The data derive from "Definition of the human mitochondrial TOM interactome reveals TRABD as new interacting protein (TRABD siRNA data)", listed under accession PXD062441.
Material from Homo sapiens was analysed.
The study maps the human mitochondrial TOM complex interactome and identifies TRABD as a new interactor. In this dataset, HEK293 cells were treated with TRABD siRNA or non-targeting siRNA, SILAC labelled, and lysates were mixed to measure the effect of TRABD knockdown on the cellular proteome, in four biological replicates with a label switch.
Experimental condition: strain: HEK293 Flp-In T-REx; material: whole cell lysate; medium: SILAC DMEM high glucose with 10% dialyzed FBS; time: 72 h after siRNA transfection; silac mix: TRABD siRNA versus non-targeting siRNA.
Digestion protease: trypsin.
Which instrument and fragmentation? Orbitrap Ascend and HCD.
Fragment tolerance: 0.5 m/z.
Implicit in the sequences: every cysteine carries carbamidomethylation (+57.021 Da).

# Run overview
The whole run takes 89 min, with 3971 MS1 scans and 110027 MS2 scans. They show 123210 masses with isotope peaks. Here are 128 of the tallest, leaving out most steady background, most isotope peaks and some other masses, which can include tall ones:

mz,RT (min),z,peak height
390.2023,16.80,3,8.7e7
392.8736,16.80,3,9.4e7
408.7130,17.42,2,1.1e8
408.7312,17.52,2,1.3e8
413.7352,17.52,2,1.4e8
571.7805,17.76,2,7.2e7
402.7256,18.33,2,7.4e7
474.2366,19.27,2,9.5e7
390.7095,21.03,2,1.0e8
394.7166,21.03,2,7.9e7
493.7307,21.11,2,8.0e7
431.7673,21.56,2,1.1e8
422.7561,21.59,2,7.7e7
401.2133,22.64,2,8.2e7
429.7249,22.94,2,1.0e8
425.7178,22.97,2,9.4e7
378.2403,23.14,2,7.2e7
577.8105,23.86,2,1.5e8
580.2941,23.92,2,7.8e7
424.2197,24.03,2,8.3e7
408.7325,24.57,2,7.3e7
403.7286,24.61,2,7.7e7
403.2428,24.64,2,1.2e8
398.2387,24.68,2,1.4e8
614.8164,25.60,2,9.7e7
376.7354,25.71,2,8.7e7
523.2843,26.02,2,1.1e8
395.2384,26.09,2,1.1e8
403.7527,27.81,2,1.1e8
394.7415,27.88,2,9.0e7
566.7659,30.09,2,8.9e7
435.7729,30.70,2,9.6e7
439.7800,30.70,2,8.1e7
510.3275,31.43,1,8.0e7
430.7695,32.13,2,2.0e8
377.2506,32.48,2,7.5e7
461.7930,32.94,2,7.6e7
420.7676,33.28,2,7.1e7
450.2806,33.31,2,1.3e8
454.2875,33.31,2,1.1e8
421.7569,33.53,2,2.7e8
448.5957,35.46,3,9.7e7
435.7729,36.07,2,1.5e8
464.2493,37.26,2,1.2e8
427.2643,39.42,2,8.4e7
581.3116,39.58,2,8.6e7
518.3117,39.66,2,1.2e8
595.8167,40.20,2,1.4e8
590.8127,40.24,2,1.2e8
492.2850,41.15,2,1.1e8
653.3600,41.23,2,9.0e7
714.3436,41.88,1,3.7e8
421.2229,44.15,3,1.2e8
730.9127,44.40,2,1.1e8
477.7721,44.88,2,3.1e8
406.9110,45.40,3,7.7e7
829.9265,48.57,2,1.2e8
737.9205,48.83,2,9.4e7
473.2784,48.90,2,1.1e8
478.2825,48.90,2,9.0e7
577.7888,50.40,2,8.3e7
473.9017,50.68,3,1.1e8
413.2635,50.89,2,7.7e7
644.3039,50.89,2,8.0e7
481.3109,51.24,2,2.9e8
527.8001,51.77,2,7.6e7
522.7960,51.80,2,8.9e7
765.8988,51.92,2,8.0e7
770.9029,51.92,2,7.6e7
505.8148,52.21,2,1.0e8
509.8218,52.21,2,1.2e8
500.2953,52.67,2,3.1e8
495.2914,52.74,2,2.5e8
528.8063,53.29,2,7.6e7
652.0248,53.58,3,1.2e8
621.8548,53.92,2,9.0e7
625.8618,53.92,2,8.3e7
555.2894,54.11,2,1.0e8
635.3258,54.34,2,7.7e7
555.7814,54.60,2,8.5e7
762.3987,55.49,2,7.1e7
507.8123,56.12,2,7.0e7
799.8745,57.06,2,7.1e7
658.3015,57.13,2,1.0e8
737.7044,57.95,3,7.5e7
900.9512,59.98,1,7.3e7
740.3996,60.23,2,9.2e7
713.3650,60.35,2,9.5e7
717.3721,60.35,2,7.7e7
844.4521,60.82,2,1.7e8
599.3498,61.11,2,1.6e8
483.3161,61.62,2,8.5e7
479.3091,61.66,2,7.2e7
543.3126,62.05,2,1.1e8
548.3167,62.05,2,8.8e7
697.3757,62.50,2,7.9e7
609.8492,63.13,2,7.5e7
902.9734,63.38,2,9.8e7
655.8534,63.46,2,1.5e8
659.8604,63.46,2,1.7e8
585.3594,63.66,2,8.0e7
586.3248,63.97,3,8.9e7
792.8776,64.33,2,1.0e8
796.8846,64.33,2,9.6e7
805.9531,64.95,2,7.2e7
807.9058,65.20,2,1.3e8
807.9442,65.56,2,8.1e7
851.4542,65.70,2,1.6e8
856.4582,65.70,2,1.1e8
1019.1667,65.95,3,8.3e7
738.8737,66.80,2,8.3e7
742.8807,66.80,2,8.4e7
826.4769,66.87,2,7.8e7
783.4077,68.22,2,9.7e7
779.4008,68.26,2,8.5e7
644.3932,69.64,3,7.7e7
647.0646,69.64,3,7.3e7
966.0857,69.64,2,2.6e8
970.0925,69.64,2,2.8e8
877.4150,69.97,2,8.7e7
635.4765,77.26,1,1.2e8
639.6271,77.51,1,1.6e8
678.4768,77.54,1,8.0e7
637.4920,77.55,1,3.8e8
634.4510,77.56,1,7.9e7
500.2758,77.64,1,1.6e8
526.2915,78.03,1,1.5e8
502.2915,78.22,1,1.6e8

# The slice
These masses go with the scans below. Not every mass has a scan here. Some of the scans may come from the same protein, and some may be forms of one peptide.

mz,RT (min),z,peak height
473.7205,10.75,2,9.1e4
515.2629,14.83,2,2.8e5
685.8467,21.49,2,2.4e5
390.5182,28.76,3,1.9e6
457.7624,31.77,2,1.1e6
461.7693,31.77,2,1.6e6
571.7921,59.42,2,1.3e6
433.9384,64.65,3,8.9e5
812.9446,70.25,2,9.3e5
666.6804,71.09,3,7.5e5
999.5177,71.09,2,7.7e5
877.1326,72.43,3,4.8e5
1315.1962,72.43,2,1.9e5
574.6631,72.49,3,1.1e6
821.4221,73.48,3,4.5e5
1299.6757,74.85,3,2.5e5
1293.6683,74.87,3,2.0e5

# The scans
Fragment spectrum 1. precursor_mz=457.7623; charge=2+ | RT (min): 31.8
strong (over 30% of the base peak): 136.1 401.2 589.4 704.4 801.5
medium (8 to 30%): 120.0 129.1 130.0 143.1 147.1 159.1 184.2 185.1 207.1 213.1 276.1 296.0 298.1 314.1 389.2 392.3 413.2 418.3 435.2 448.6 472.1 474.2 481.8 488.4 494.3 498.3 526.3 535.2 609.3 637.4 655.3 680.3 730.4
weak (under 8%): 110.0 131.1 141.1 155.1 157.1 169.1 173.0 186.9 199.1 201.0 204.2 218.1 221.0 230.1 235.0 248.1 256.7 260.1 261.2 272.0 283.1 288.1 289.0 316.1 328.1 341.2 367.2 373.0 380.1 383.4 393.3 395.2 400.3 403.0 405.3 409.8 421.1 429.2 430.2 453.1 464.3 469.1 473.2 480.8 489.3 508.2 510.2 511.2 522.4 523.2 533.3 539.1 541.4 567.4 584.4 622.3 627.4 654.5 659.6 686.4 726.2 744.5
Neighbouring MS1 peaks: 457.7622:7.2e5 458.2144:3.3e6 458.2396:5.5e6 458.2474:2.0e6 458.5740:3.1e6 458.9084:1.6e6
Best hit: IPDTVLEK (99%)
From: DNA-dependent protein kinase catalytic subunit (PRKDC, P78527)
Fragment matches: y1 at 147.1, y2 at 276.1, y3 at 389.2, y4 at 488.4, y5 at 589.4, y6 at 704.4, y7 at 801.5, y7^2 at 401.2, b5 at 526.3, y1-18 at 129.1, y6-18 at 686.4, b5-18 at 508.2, a3 at 298.1, a5 at 498.3

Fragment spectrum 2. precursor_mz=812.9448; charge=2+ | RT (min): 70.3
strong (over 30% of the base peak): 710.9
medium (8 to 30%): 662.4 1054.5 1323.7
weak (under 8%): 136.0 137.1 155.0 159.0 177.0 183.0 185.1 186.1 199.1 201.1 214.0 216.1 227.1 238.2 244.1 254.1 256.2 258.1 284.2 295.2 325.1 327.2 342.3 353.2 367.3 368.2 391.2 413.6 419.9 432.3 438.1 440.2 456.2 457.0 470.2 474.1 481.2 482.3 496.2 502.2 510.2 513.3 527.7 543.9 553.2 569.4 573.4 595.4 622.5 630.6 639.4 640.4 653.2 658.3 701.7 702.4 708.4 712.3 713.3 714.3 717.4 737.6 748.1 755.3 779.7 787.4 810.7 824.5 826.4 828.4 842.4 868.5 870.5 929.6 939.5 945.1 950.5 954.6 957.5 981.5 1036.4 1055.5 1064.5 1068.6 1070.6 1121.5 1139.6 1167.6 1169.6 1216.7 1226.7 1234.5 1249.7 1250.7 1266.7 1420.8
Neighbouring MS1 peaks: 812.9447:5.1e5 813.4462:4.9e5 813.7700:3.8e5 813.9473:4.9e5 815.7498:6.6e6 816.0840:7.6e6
Best hit: GFPPSASLCLLDLVK(+8.01) (99%)
From: DNA-dependent protein kinase catalytic subunit (PRKDC, P78527)
Fragment matches: y1 at 155.0, y2 at 254.1, y3 at 367.3, y4 at 482.3, y5 at 595.4, y6 at 708.4, y7 at 868.5, y8 at 981.5, y9 at 1068.6, y10 at 1139.6, y11 at 1226.7, y12 at 1323.7, y12^2 at 662.4, y13 at 1420.8, y13^2 at 710.9, y1-18 at 137.1, b3-18 at 284.2, a2 at 177.0

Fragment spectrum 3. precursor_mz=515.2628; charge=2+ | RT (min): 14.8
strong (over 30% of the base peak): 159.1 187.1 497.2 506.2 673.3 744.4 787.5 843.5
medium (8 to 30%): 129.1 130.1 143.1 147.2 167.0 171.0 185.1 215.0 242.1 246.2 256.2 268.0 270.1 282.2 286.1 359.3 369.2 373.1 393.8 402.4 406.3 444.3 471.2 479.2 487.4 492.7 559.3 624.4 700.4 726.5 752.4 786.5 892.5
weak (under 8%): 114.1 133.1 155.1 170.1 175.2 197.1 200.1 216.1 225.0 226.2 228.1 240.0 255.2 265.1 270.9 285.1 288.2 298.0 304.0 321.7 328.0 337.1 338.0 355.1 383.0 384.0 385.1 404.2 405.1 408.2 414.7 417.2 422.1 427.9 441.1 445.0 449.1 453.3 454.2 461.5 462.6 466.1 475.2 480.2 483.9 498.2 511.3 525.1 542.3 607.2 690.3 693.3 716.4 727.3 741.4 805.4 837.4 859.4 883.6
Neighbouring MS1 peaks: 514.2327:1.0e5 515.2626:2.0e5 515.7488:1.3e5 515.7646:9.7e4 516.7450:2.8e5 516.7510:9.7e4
Best hit: SVVANDASTR(+10.01) (99%)
From: tRNA (guanine(26)-N(2))-dimethyltransferase (TRMT1, Q9NXH9)
Fragment matches: y1 at 185.1, y4 at 444.3, y5 at 559.3, y6 at 673.3, y7 at 744.4, y8 at 843.5, b2 at 187.1, b5 at 471.2, y5-17 at 542.3, b5-18 at 453.3, a2 at 159.1, a8 at 716.4, y2 or b3 at 286.1, y3 or y7^2 at 373.1, parent-18^2 at 506.2

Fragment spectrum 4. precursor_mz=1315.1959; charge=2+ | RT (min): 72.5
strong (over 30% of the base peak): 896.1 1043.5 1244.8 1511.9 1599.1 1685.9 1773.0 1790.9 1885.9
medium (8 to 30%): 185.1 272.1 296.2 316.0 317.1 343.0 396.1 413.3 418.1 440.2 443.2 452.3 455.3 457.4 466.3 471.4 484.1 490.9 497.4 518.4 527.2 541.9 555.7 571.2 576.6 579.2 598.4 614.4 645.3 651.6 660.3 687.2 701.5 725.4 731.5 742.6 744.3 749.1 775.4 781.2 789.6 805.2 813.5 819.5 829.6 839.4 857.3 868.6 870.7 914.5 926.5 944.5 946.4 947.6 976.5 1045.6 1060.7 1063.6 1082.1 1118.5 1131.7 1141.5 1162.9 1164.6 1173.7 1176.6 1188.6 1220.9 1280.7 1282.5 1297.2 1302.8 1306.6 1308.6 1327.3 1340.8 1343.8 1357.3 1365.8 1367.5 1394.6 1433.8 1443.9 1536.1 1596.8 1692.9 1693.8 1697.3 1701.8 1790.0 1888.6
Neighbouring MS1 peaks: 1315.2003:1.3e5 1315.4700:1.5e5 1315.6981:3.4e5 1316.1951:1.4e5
Best hit: GLGQECVLSSSPAVLALQTSLVFSR(+10.01) (99%)
From: DNA-dependent protein kinase catalytic subunit (PRKDC, P78527)
Fragment matches: y1 at 185.1, y2 at 272.1, y4 at 518.4, y7 at 819.5, y8 at 947.6, y9 at 1060.7, y10 at 1131.7, y11 at 1244.8, y12 at 1343.8, y14 at 1511.9, y15 at 1599.1, y16 at 1685.9, y17 at 1773.0, y18 at 1885.9, b6 at 645.3, b7 at 744.3, b8 at 857.3, b9 at 944.5, b11 at 1118.5, y5-17 at 614.4, y9-17 at 1043.5, b8-18 at 839.4, b9-18 at 926.5

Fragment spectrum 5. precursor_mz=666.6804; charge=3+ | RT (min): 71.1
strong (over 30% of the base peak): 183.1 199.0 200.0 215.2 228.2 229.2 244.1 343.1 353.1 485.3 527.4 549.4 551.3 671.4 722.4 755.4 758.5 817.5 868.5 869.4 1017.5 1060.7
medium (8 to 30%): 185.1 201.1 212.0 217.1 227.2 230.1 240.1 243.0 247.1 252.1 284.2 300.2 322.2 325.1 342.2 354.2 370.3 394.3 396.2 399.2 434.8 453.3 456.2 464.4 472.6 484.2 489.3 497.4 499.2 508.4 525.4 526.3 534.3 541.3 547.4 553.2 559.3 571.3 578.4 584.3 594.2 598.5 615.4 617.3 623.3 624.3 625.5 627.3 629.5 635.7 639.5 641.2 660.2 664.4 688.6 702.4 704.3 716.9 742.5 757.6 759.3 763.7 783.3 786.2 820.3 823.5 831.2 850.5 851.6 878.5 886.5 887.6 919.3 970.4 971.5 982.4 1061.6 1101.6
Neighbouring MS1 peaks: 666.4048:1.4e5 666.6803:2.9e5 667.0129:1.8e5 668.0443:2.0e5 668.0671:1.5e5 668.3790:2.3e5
Best hit: NLDLAVLELMQSSVDNTK(+8.01) (99%)
From: DNA-dependent protein kinase catalytic subunit (PRKDC, P78527)
Fragment matches: y3 at 370.3, y4 at 485.3, y5 at 584.3, y6 at 671.4, y7 at 758.5, y8 at 886.5, y9 at 1017.5, b2 at 228.2, b3 at 343.1, b5 at 527.4, b8 at 868.5, b12^2 at 664.4, b14^2 at 757.6, b8-18 at 850.5, y7 iso1 at 759.3, b8 iso1 at 869.4

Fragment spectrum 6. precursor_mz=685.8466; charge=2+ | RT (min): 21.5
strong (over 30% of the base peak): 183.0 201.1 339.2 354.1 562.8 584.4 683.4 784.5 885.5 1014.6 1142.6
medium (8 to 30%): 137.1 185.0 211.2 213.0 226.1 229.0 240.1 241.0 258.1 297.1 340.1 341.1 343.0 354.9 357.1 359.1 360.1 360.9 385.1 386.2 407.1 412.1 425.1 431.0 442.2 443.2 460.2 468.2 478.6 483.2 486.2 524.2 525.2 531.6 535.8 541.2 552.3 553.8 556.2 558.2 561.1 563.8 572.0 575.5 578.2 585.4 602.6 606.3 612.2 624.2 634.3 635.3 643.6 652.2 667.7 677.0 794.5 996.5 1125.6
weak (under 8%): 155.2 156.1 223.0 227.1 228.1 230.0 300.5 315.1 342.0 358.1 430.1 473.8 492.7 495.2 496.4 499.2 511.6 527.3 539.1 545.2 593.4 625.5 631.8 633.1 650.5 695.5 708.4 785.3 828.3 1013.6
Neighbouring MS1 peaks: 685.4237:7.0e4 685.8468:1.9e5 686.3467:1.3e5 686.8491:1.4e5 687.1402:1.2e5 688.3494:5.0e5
Best hit: EVQETTVTEGAAK(+8.01) (99%)
From: tRNA (guanine(26)-N(2))-dimethyltransferase (TRMT1, Q9NXH9)
Fragment matches: y1 at 155.2, y2 at 226.1, y3 at 297.1, y4 at 354.1, y5 at 483.2, y6 at 584.4, y7 at 683.4, y8 at 784.5, y9 at 885.5, y10 at 1014.6, y11 at 1142.6, y11^2 at 572.0, b3 at 357.1, b4 at 486.2, y11-17 at 1125.6, b2-18 at 211.2, b3-18 at 339.2, b4-18 at 468.2, a2 at 201.1, parent-18^2 at 677.0, b3 iso1 at 358.1, y6 iso1 at 585.4, y8 iso1 at 785.3

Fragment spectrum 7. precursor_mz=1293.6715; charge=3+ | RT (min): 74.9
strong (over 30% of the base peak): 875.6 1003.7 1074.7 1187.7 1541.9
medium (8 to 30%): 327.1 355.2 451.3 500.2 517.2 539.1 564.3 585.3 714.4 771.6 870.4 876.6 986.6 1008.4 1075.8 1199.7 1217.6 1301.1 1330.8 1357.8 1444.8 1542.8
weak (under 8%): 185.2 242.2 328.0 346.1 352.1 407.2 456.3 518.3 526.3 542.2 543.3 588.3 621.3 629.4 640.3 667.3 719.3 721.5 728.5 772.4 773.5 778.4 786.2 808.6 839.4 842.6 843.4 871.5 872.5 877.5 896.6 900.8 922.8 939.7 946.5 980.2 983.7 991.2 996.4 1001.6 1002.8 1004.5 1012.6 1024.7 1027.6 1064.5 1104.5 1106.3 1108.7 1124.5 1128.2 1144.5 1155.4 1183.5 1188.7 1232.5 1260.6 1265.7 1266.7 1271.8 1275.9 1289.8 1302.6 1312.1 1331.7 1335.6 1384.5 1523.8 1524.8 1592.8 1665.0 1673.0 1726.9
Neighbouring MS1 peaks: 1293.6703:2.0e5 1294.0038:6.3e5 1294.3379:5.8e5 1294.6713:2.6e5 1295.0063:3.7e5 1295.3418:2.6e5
Best hit: DVLKEEGVSFLINTFEGGGCGQPSGILAQPTLLYLR (99%)
From: DNA-dependent protein kinase catalytic subunit (PRKDC, P78527)
Fragment matches: y3 at 451.3, y4 at 564.3, y6 at 778.4, y7 at 875.6, y8 at 1003.7, y9 at 1074.7, y10 at 1187.7, y12 at 1357.8, y14 at 1541.9, y16 at 1726.9, b4 at 456.3, b5 at 585.3, b6 at 714.4, b8 at 870.4, b10 at 1104.5, b11 at 1217.6, b12 at 1330.8, b14^2 at 773.5, y8-17 at 986.6, b11-18 at 1199.7, y14^2 or b7 at 771.6, y13 or b13 at 1444.8, b8 iso1 at 871.5, y7 iso1 at 876.6, y8 iso1 at 1004.5, y9 iso1 at 1075.8, y10 iso1 at 1188.7, y14 iso1 at 1542.8

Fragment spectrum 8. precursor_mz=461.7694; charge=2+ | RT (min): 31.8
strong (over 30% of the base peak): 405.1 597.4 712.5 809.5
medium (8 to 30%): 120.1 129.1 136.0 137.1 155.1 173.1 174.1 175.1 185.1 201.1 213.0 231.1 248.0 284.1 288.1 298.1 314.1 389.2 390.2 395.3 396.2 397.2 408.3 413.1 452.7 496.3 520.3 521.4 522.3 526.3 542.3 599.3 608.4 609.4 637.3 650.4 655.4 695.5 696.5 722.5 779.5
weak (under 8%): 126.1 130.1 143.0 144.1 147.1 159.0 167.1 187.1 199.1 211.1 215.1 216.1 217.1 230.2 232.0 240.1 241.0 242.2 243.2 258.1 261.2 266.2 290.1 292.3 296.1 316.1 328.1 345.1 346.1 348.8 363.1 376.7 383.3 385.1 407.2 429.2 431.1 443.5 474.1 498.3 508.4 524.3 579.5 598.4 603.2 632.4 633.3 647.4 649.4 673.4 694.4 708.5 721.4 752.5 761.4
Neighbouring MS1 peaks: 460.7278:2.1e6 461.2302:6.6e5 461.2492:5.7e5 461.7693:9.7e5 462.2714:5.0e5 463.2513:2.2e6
Relative to scan 1, this peptide measures about 8.01 Da heavier. Recurring here: that scan's b5. Shifted by that mass: scan 1's y1 to 155.1, y2 to 284.1, y3 to 397.2, y4 to 496.3, y5 to 597.4.
Best hit: IPDTVLEK(+8.01) (99%)
From: DNA-dependent protein kinase catalytic subunit (PRKDC, P78527)
Fragment matches: y1 at 155.1, y2 at 284.1, y3 at 397.2, y4 at 496.3, y5 at 597.4, y6 at 712.5, y7 at 809.5, y7^2 at 405.1, b2 at 211.1, b5 at 526.3, y1-18 at 137.1, y2-18 at 266.2, y6-18 at 694.4, b5-18 at 508.4, parent-18^2 at 452.7, y5 iso1 at 598.4

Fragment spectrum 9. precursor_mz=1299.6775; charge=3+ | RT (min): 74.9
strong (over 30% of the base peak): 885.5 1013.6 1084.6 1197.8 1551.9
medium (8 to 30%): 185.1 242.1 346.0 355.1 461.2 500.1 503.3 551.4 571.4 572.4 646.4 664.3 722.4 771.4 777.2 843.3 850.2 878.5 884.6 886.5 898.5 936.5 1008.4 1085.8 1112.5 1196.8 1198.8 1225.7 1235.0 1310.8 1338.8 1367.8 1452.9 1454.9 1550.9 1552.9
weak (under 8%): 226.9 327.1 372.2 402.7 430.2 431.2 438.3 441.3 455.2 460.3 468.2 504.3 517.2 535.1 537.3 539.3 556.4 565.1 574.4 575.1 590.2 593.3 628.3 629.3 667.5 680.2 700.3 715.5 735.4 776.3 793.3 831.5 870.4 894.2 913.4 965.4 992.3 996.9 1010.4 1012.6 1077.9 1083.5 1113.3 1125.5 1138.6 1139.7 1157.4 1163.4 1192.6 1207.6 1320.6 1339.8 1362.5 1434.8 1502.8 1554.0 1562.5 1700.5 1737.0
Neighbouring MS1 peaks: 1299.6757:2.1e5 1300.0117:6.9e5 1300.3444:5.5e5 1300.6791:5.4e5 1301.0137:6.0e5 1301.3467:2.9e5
Best hit: DVLK(+8.01)EEGVSFLINTFEGGGCGQPSGILAQPTLLYLR(+10.01) (99%)
From: DNA-dependent protein kinase catalytic subunit (PRKDC, P78527)
Fragment matches: y1 at 185.1, y3 at 461.2, y4 at 574.4, y7 at 885.5, y8 at 1013.6, y9 at 1084.6, y10 at 1197.8, y11 at 1310.8, y12 at 1367.8, y13 at 1454.9, y14 at 1551.9, y16 at 1737.0, b5 at 593.3, b6 at 722.4, b8 at 878.5, b9 at 965.4, b10 at 1112.5, b11 at 1225.7, b12 at 1338.8, b13 at 1452.9, y4-18 at 556.4, y6-17 at 771.4, y29-18^2 at 1550.9, b11-18 at 1207.6, b13-18 at 1434.8, y7 iso1 at 886.5, y9 iso1 at 1085.8, b10 iso1 at 1113.3, y10 iso1 at 1198.8, b12 iso1 at 1339.8, y14 iso1 at 1552.9

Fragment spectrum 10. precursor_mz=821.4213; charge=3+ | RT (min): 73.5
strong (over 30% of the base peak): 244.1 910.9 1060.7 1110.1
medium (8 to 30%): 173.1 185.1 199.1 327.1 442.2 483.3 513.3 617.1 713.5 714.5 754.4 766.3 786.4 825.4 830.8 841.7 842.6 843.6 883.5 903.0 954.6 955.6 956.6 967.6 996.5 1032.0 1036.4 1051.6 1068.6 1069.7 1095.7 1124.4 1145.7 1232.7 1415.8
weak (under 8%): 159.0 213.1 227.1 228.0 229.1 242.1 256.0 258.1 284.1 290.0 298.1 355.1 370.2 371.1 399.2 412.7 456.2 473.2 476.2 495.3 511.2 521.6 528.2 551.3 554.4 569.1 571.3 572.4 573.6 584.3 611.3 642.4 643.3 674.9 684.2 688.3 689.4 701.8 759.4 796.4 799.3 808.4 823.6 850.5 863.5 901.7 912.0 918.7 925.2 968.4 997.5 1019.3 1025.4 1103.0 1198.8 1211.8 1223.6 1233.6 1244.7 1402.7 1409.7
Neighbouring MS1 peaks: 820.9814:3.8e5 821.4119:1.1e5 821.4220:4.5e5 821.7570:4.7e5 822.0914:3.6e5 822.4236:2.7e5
Best hit: TAAVGEICEEGLHVLEGLAASGLR(+10.01) (99%)
From: tRNA (guanine(26)-N(2))-dimethyltransferase (TRMT1, Q9NXH9)
Fragment matches: y1 at 185.1, y3 at 355.1, y4 at 442.2, y5 at 513.3, y6 at 584.3, y8 at 754.4, y10 at 996.5, y11 at 1095.7, y12 at 1232.7, y12^2 at 617.1, y14 at 1402.7, y15^2 at 766.3, y16^2 at 830.8, y17^2 at 910.9, y18^2 at 967.6, y19^2 at 1032.0, y20^2 at 1060.7, y21^2 at 1110.1, y22^2 at 1145.7, b2 at 173.1, b3 at 244.1, b7 at 642.4, y5-18 at 495.3, y20-18^2 at 1051.6, b6-18 at 511.2, y9 or b17^2 at 883.5, y10 iso1 at 997.5, y12 iso1 at 1233.6

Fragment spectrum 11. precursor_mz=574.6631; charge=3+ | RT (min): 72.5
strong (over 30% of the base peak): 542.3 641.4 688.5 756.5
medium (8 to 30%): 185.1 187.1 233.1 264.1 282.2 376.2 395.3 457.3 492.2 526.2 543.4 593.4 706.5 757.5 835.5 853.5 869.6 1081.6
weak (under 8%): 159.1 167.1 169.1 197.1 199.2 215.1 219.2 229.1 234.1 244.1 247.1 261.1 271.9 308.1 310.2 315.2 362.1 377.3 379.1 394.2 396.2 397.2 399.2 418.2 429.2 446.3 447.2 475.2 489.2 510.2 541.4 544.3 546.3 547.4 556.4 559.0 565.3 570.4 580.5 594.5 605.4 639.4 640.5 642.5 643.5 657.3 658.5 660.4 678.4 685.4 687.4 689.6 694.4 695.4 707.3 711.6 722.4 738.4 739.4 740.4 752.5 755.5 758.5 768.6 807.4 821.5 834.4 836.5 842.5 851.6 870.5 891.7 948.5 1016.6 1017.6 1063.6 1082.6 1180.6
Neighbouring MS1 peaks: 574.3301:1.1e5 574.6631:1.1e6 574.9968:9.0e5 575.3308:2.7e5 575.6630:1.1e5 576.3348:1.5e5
Best hit: EMK(+8.01)PVIFLDVFLPR(+10.01) (99%)
From: DNA-dependent protein kinase catalytic subunit (PRKDC, P78527)
Fragment matches: y1 at 185.1, y2 at 282.2, y3 at 395.3, y4 at 542.3, y5 at 641.4, y6 at 756.5, y7 at 869.6, y8 at 1016.6, b2 at 261.1, b3 at 397.2, b5 at 593.4, b6 at 706.5, b7 at 853.5, b9 at 1081.6, b10 at 1180.6, y2-18 at 264.1, y6-18 at 738.4, b6-18 at 688.5, b7-18 at 835.5, b9-18 at 1063.6, a2 at 233.1, y3 iso1 at 396.2, y4 iso1 at 543.4, b5 iso1 at 594.5, y5 iso1 at 642.5, b6-18 iso1 at 689.6, b6 iso1 at 707.3, y6 iso1 at 757.5, y7 iso1 at 870.5, y8 iso1 at 1017.6, b9 iso1 at 1082.6

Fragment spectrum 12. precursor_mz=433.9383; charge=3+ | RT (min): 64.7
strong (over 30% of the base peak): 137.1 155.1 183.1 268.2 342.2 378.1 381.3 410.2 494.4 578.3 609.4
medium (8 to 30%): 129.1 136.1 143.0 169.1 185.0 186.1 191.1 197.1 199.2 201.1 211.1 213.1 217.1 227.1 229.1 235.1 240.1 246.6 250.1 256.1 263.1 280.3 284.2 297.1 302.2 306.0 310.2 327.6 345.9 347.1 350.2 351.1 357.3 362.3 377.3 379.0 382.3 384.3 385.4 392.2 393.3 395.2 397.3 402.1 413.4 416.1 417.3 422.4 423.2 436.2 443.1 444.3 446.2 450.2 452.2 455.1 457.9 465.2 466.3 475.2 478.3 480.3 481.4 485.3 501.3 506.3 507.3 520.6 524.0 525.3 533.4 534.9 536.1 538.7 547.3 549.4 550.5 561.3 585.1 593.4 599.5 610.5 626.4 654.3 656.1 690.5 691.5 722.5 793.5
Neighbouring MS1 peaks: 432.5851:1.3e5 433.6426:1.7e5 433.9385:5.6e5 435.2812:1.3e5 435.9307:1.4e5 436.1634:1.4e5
Best hit: CK(+8.01)IPALDLLIK(+8.01) (99%)
From: DNA-dependent protein kinase catalytic subunit (PRKDC, P78527)
Fragment matches: y1 at 155.1, y2 at 268.2, y3 at 381.3, y4 at 494.4, y5 at 609.4, y6 at 722.5, y7 at 793.5, y7^2 at 397.3, b2 at 297.1, b3 at 410.2, b4 at 507.3, b5 at 578.3, y1-18 at 137.1, b3-18 at 392.2, y5 iso1 at 610.5

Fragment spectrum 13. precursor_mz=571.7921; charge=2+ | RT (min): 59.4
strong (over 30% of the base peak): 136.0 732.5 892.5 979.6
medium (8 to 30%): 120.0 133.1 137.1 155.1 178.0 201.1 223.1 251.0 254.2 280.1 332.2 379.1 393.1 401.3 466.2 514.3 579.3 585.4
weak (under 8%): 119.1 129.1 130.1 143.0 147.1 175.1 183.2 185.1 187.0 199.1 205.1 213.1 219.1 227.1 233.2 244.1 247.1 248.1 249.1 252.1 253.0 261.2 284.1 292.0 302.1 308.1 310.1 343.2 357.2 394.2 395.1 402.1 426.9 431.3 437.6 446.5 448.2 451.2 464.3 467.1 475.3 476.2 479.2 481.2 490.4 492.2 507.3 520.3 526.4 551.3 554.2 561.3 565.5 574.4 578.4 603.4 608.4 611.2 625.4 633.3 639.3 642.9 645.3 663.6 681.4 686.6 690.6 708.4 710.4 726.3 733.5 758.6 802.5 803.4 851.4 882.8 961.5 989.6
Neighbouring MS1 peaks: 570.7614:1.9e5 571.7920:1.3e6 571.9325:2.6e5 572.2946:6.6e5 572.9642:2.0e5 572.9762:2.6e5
Best hit: YSCFALFVK(+8.01) (99%)
From: DNA-dependent protein kinase catalytic subunit (PRKDC, P78527)
Fragment matches: y1 at 155.1, y2 at 254.2, y3 at 401.3, y4 at 514.3, y5 at 585.4, y6 at 732.5, y7 at 892.5, y8 at 979.6, b2 at 251.0, y8-18 at 961.5, b2-18 at 233.2, b3-18 at 393.1, b5-18 at 611.2, a2 at 223.1, imm. F at 120.0, b3-18 iso1 at 394.2, y3 iso1 at 402.1, y6 iso1 at 733.5

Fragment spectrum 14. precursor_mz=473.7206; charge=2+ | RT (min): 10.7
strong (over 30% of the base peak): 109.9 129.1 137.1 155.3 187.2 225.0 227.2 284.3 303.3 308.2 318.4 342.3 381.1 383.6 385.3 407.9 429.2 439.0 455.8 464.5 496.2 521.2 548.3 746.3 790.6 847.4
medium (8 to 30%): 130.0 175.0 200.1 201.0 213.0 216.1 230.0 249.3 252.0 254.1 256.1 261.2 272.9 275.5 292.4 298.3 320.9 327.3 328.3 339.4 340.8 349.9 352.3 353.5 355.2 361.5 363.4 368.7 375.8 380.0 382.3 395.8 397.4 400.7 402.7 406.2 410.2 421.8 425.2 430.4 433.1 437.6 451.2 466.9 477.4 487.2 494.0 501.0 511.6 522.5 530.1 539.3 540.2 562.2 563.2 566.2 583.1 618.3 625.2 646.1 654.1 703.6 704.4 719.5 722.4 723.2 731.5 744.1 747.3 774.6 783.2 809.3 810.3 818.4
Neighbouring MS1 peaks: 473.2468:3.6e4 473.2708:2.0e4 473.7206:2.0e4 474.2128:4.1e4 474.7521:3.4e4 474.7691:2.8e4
Best hit: HSPEDPEK(+8.01) (99%)
From: DNA-dependent protein kinase catalytic subunit (PRKDC, P78527)
Fragment matches: y1 at 155.3, y2 at 284.3, y3 at 381.1, y4 at 496.2, y5 at 625.2, y6 at 722.4, y7 at 809.3, b2 at 225.0, b4 at 451.2, b5 at 566.2, y1-18 at 137.1, b4-18 at 433.1, parent-18^2 at 464.5, y3 iso1 at 382.3, y7 iso1 at 810.3

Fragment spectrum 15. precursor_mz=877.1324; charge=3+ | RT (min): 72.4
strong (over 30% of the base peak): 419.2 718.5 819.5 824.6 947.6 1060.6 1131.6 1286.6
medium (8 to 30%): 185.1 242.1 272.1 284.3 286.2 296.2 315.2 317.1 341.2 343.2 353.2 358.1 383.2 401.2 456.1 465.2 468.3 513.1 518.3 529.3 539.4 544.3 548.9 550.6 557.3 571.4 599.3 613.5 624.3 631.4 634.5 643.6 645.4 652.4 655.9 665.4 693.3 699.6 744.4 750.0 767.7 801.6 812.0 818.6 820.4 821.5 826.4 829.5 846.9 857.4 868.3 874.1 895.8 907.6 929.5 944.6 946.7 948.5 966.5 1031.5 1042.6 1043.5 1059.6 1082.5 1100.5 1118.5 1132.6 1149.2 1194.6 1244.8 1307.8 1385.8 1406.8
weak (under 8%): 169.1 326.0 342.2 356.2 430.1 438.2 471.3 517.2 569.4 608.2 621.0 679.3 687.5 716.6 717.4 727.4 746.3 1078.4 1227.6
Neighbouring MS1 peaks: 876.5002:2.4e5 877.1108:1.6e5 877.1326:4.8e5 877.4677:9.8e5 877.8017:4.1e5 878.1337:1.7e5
Same neutral mass as scan 4, at another charge and at about the same time. The peaks in common include that scan's y1, y2, y4, y7, y8, y9, y10 and y11.
Best hit: GLGQECVLSSSPAVLALQTSLVFSR(+10.01) (99%)
From: DNA-dependent protein kinase catalytic subunit (PRKDC, P78527)
Fragment matches: y1 at 185.1, y2 at 272.1, y3 at 419.2, y4 at 518.3, y5 at 631.4, y6 at 718.5, y7 at 819.5, y8 at 947.6, y9 at 1060.6, y10 at 1131.6, y11 at 1244.8, b4 at 356.2, b7 at 744.4, b8 at 857.4, b10 at 1031.5, b11 at 1118.5, b12^2 at 608.2, b13 at 1286.6, b14 at 1385.8, b14^2 at 693.3, b15^2 at 750.0, y8-18 at 929.5, y9-18 at 1042.6, b5-17 at 468.3, b7-17 at 727.4, b11-18 at 1100.5, b12-18^2 at 599.3, a8 at 829.5, y7 iso1 at 820.4, y8 iso1 at 948.5, y10 iso1 at 1132.6

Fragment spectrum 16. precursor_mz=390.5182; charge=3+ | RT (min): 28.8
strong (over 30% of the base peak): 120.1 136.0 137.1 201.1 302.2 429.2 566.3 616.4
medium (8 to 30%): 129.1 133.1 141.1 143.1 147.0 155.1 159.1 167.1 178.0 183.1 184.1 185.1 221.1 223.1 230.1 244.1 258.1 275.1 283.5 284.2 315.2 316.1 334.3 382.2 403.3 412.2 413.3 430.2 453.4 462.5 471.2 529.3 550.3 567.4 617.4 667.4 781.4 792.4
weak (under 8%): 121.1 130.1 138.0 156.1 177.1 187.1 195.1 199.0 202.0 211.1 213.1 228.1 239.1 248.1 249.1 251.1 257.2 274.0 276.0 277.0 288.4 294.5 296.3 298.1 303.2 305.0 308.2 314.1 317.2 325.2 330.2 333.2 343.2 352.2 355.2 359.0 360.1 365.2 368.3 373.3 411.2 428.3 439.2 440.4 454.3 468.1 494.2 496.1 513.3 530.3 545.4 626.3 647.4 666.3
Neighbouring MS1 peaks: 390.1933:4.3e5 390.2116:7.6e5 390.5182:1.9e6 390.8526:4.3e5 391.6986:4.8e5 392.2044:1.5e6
Best hit: DLCNTHLMR(+10.01) (99%)
From: DNA-dependent protein kinase catalytic subunit (PRKDC, P78527)
Fragment matches: y1 at 185.1, y2 at 316.1, y3 at 429.2, y4 at 566.3, y5 at 667.4, y5^2 at 334.3, y6 at 781.4, y7^2 at 471.2, y1-18 at 167.1, y2-18 at 298.1, y3-17 at 412.2, b2-18 at 211.1, a2 at 201.1, y3 iso1 at 430.2, y4 iso1 at 567.4

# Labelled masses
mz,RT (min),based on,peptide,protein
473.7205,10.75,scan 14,HSPEDPEK(+8.01),PRKDC
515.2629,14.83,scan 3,SVVANDASTR(+10.01),TRMT1
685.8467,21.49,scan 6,EVQETTVTEGAAK(+8.01),TRMT1
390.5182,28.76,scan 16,DLCNTHLMR(+10.01),PRKDC
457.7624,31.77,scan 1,IPDTVLEK,PRKDC
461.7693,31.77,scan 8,IPDTVLEK(+8.01),PRKDC
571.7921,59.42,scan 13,YSCFALFVK(+8.01),PRKDC
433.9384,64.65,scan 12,CK(+8.01)IPALDLLIK(+8.01),PRKDC
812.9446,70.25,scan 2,GFPPSASLCLLDLVK(+8.01),PRKDC
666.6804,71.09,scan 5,NLDLAVLELMQSSVDNTK(+8.01),PRKDC
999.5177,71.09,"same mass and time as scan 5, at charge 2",NLDLAVLELMQSSVDNTK(+8.01),PRKDC
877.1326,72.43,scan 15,GLGQECVLSSSPAVLALQTSLVFSR(+10.01),PRKDC
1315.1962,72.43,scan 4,GLGQECVLSSSPAVLALQTSLVFSR(+10.01),PRKDC
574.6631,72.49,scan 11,EMK(+8.01)PVIFLDVFLPR(+10.01),PRKDC
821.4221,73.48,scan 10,TAAVGEICEEGLHVLEGLAASGLR(+10.01),TRMT1
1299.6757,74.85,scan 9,DVLK(+8.01)EEGVSFLINTFEGGGCGQPSGILAQPTLLYLR(+10.01),PRKDC
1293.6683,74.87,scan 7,DVLKEEGVSFLINTFEGGGCGQPSGILAQPTLLYLR,PRKDC

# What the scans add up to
- Scans 1, 2, 4, 5, 7, 8, 9, 11, 12, 13, 14, 15 and 16: 10 peptides of DNA-dependent protein kinase catalytic subunit (PRKDC, P78527). These scans cover residues 37-61, 123-133, 166-173, 693-709, 900-913, 1156-1170, 1210-1245, 1362-1370 and 1574-1591 of its 4128 residues.
- Scans 3, 6 and 10: 3 peptides of tRNA (guanine(26)-N(2))-dimethyltransferase (TRMT1, Q9NXH9). These scans cover residues 51-63, 143-166 and 179-188 of its 659 residues.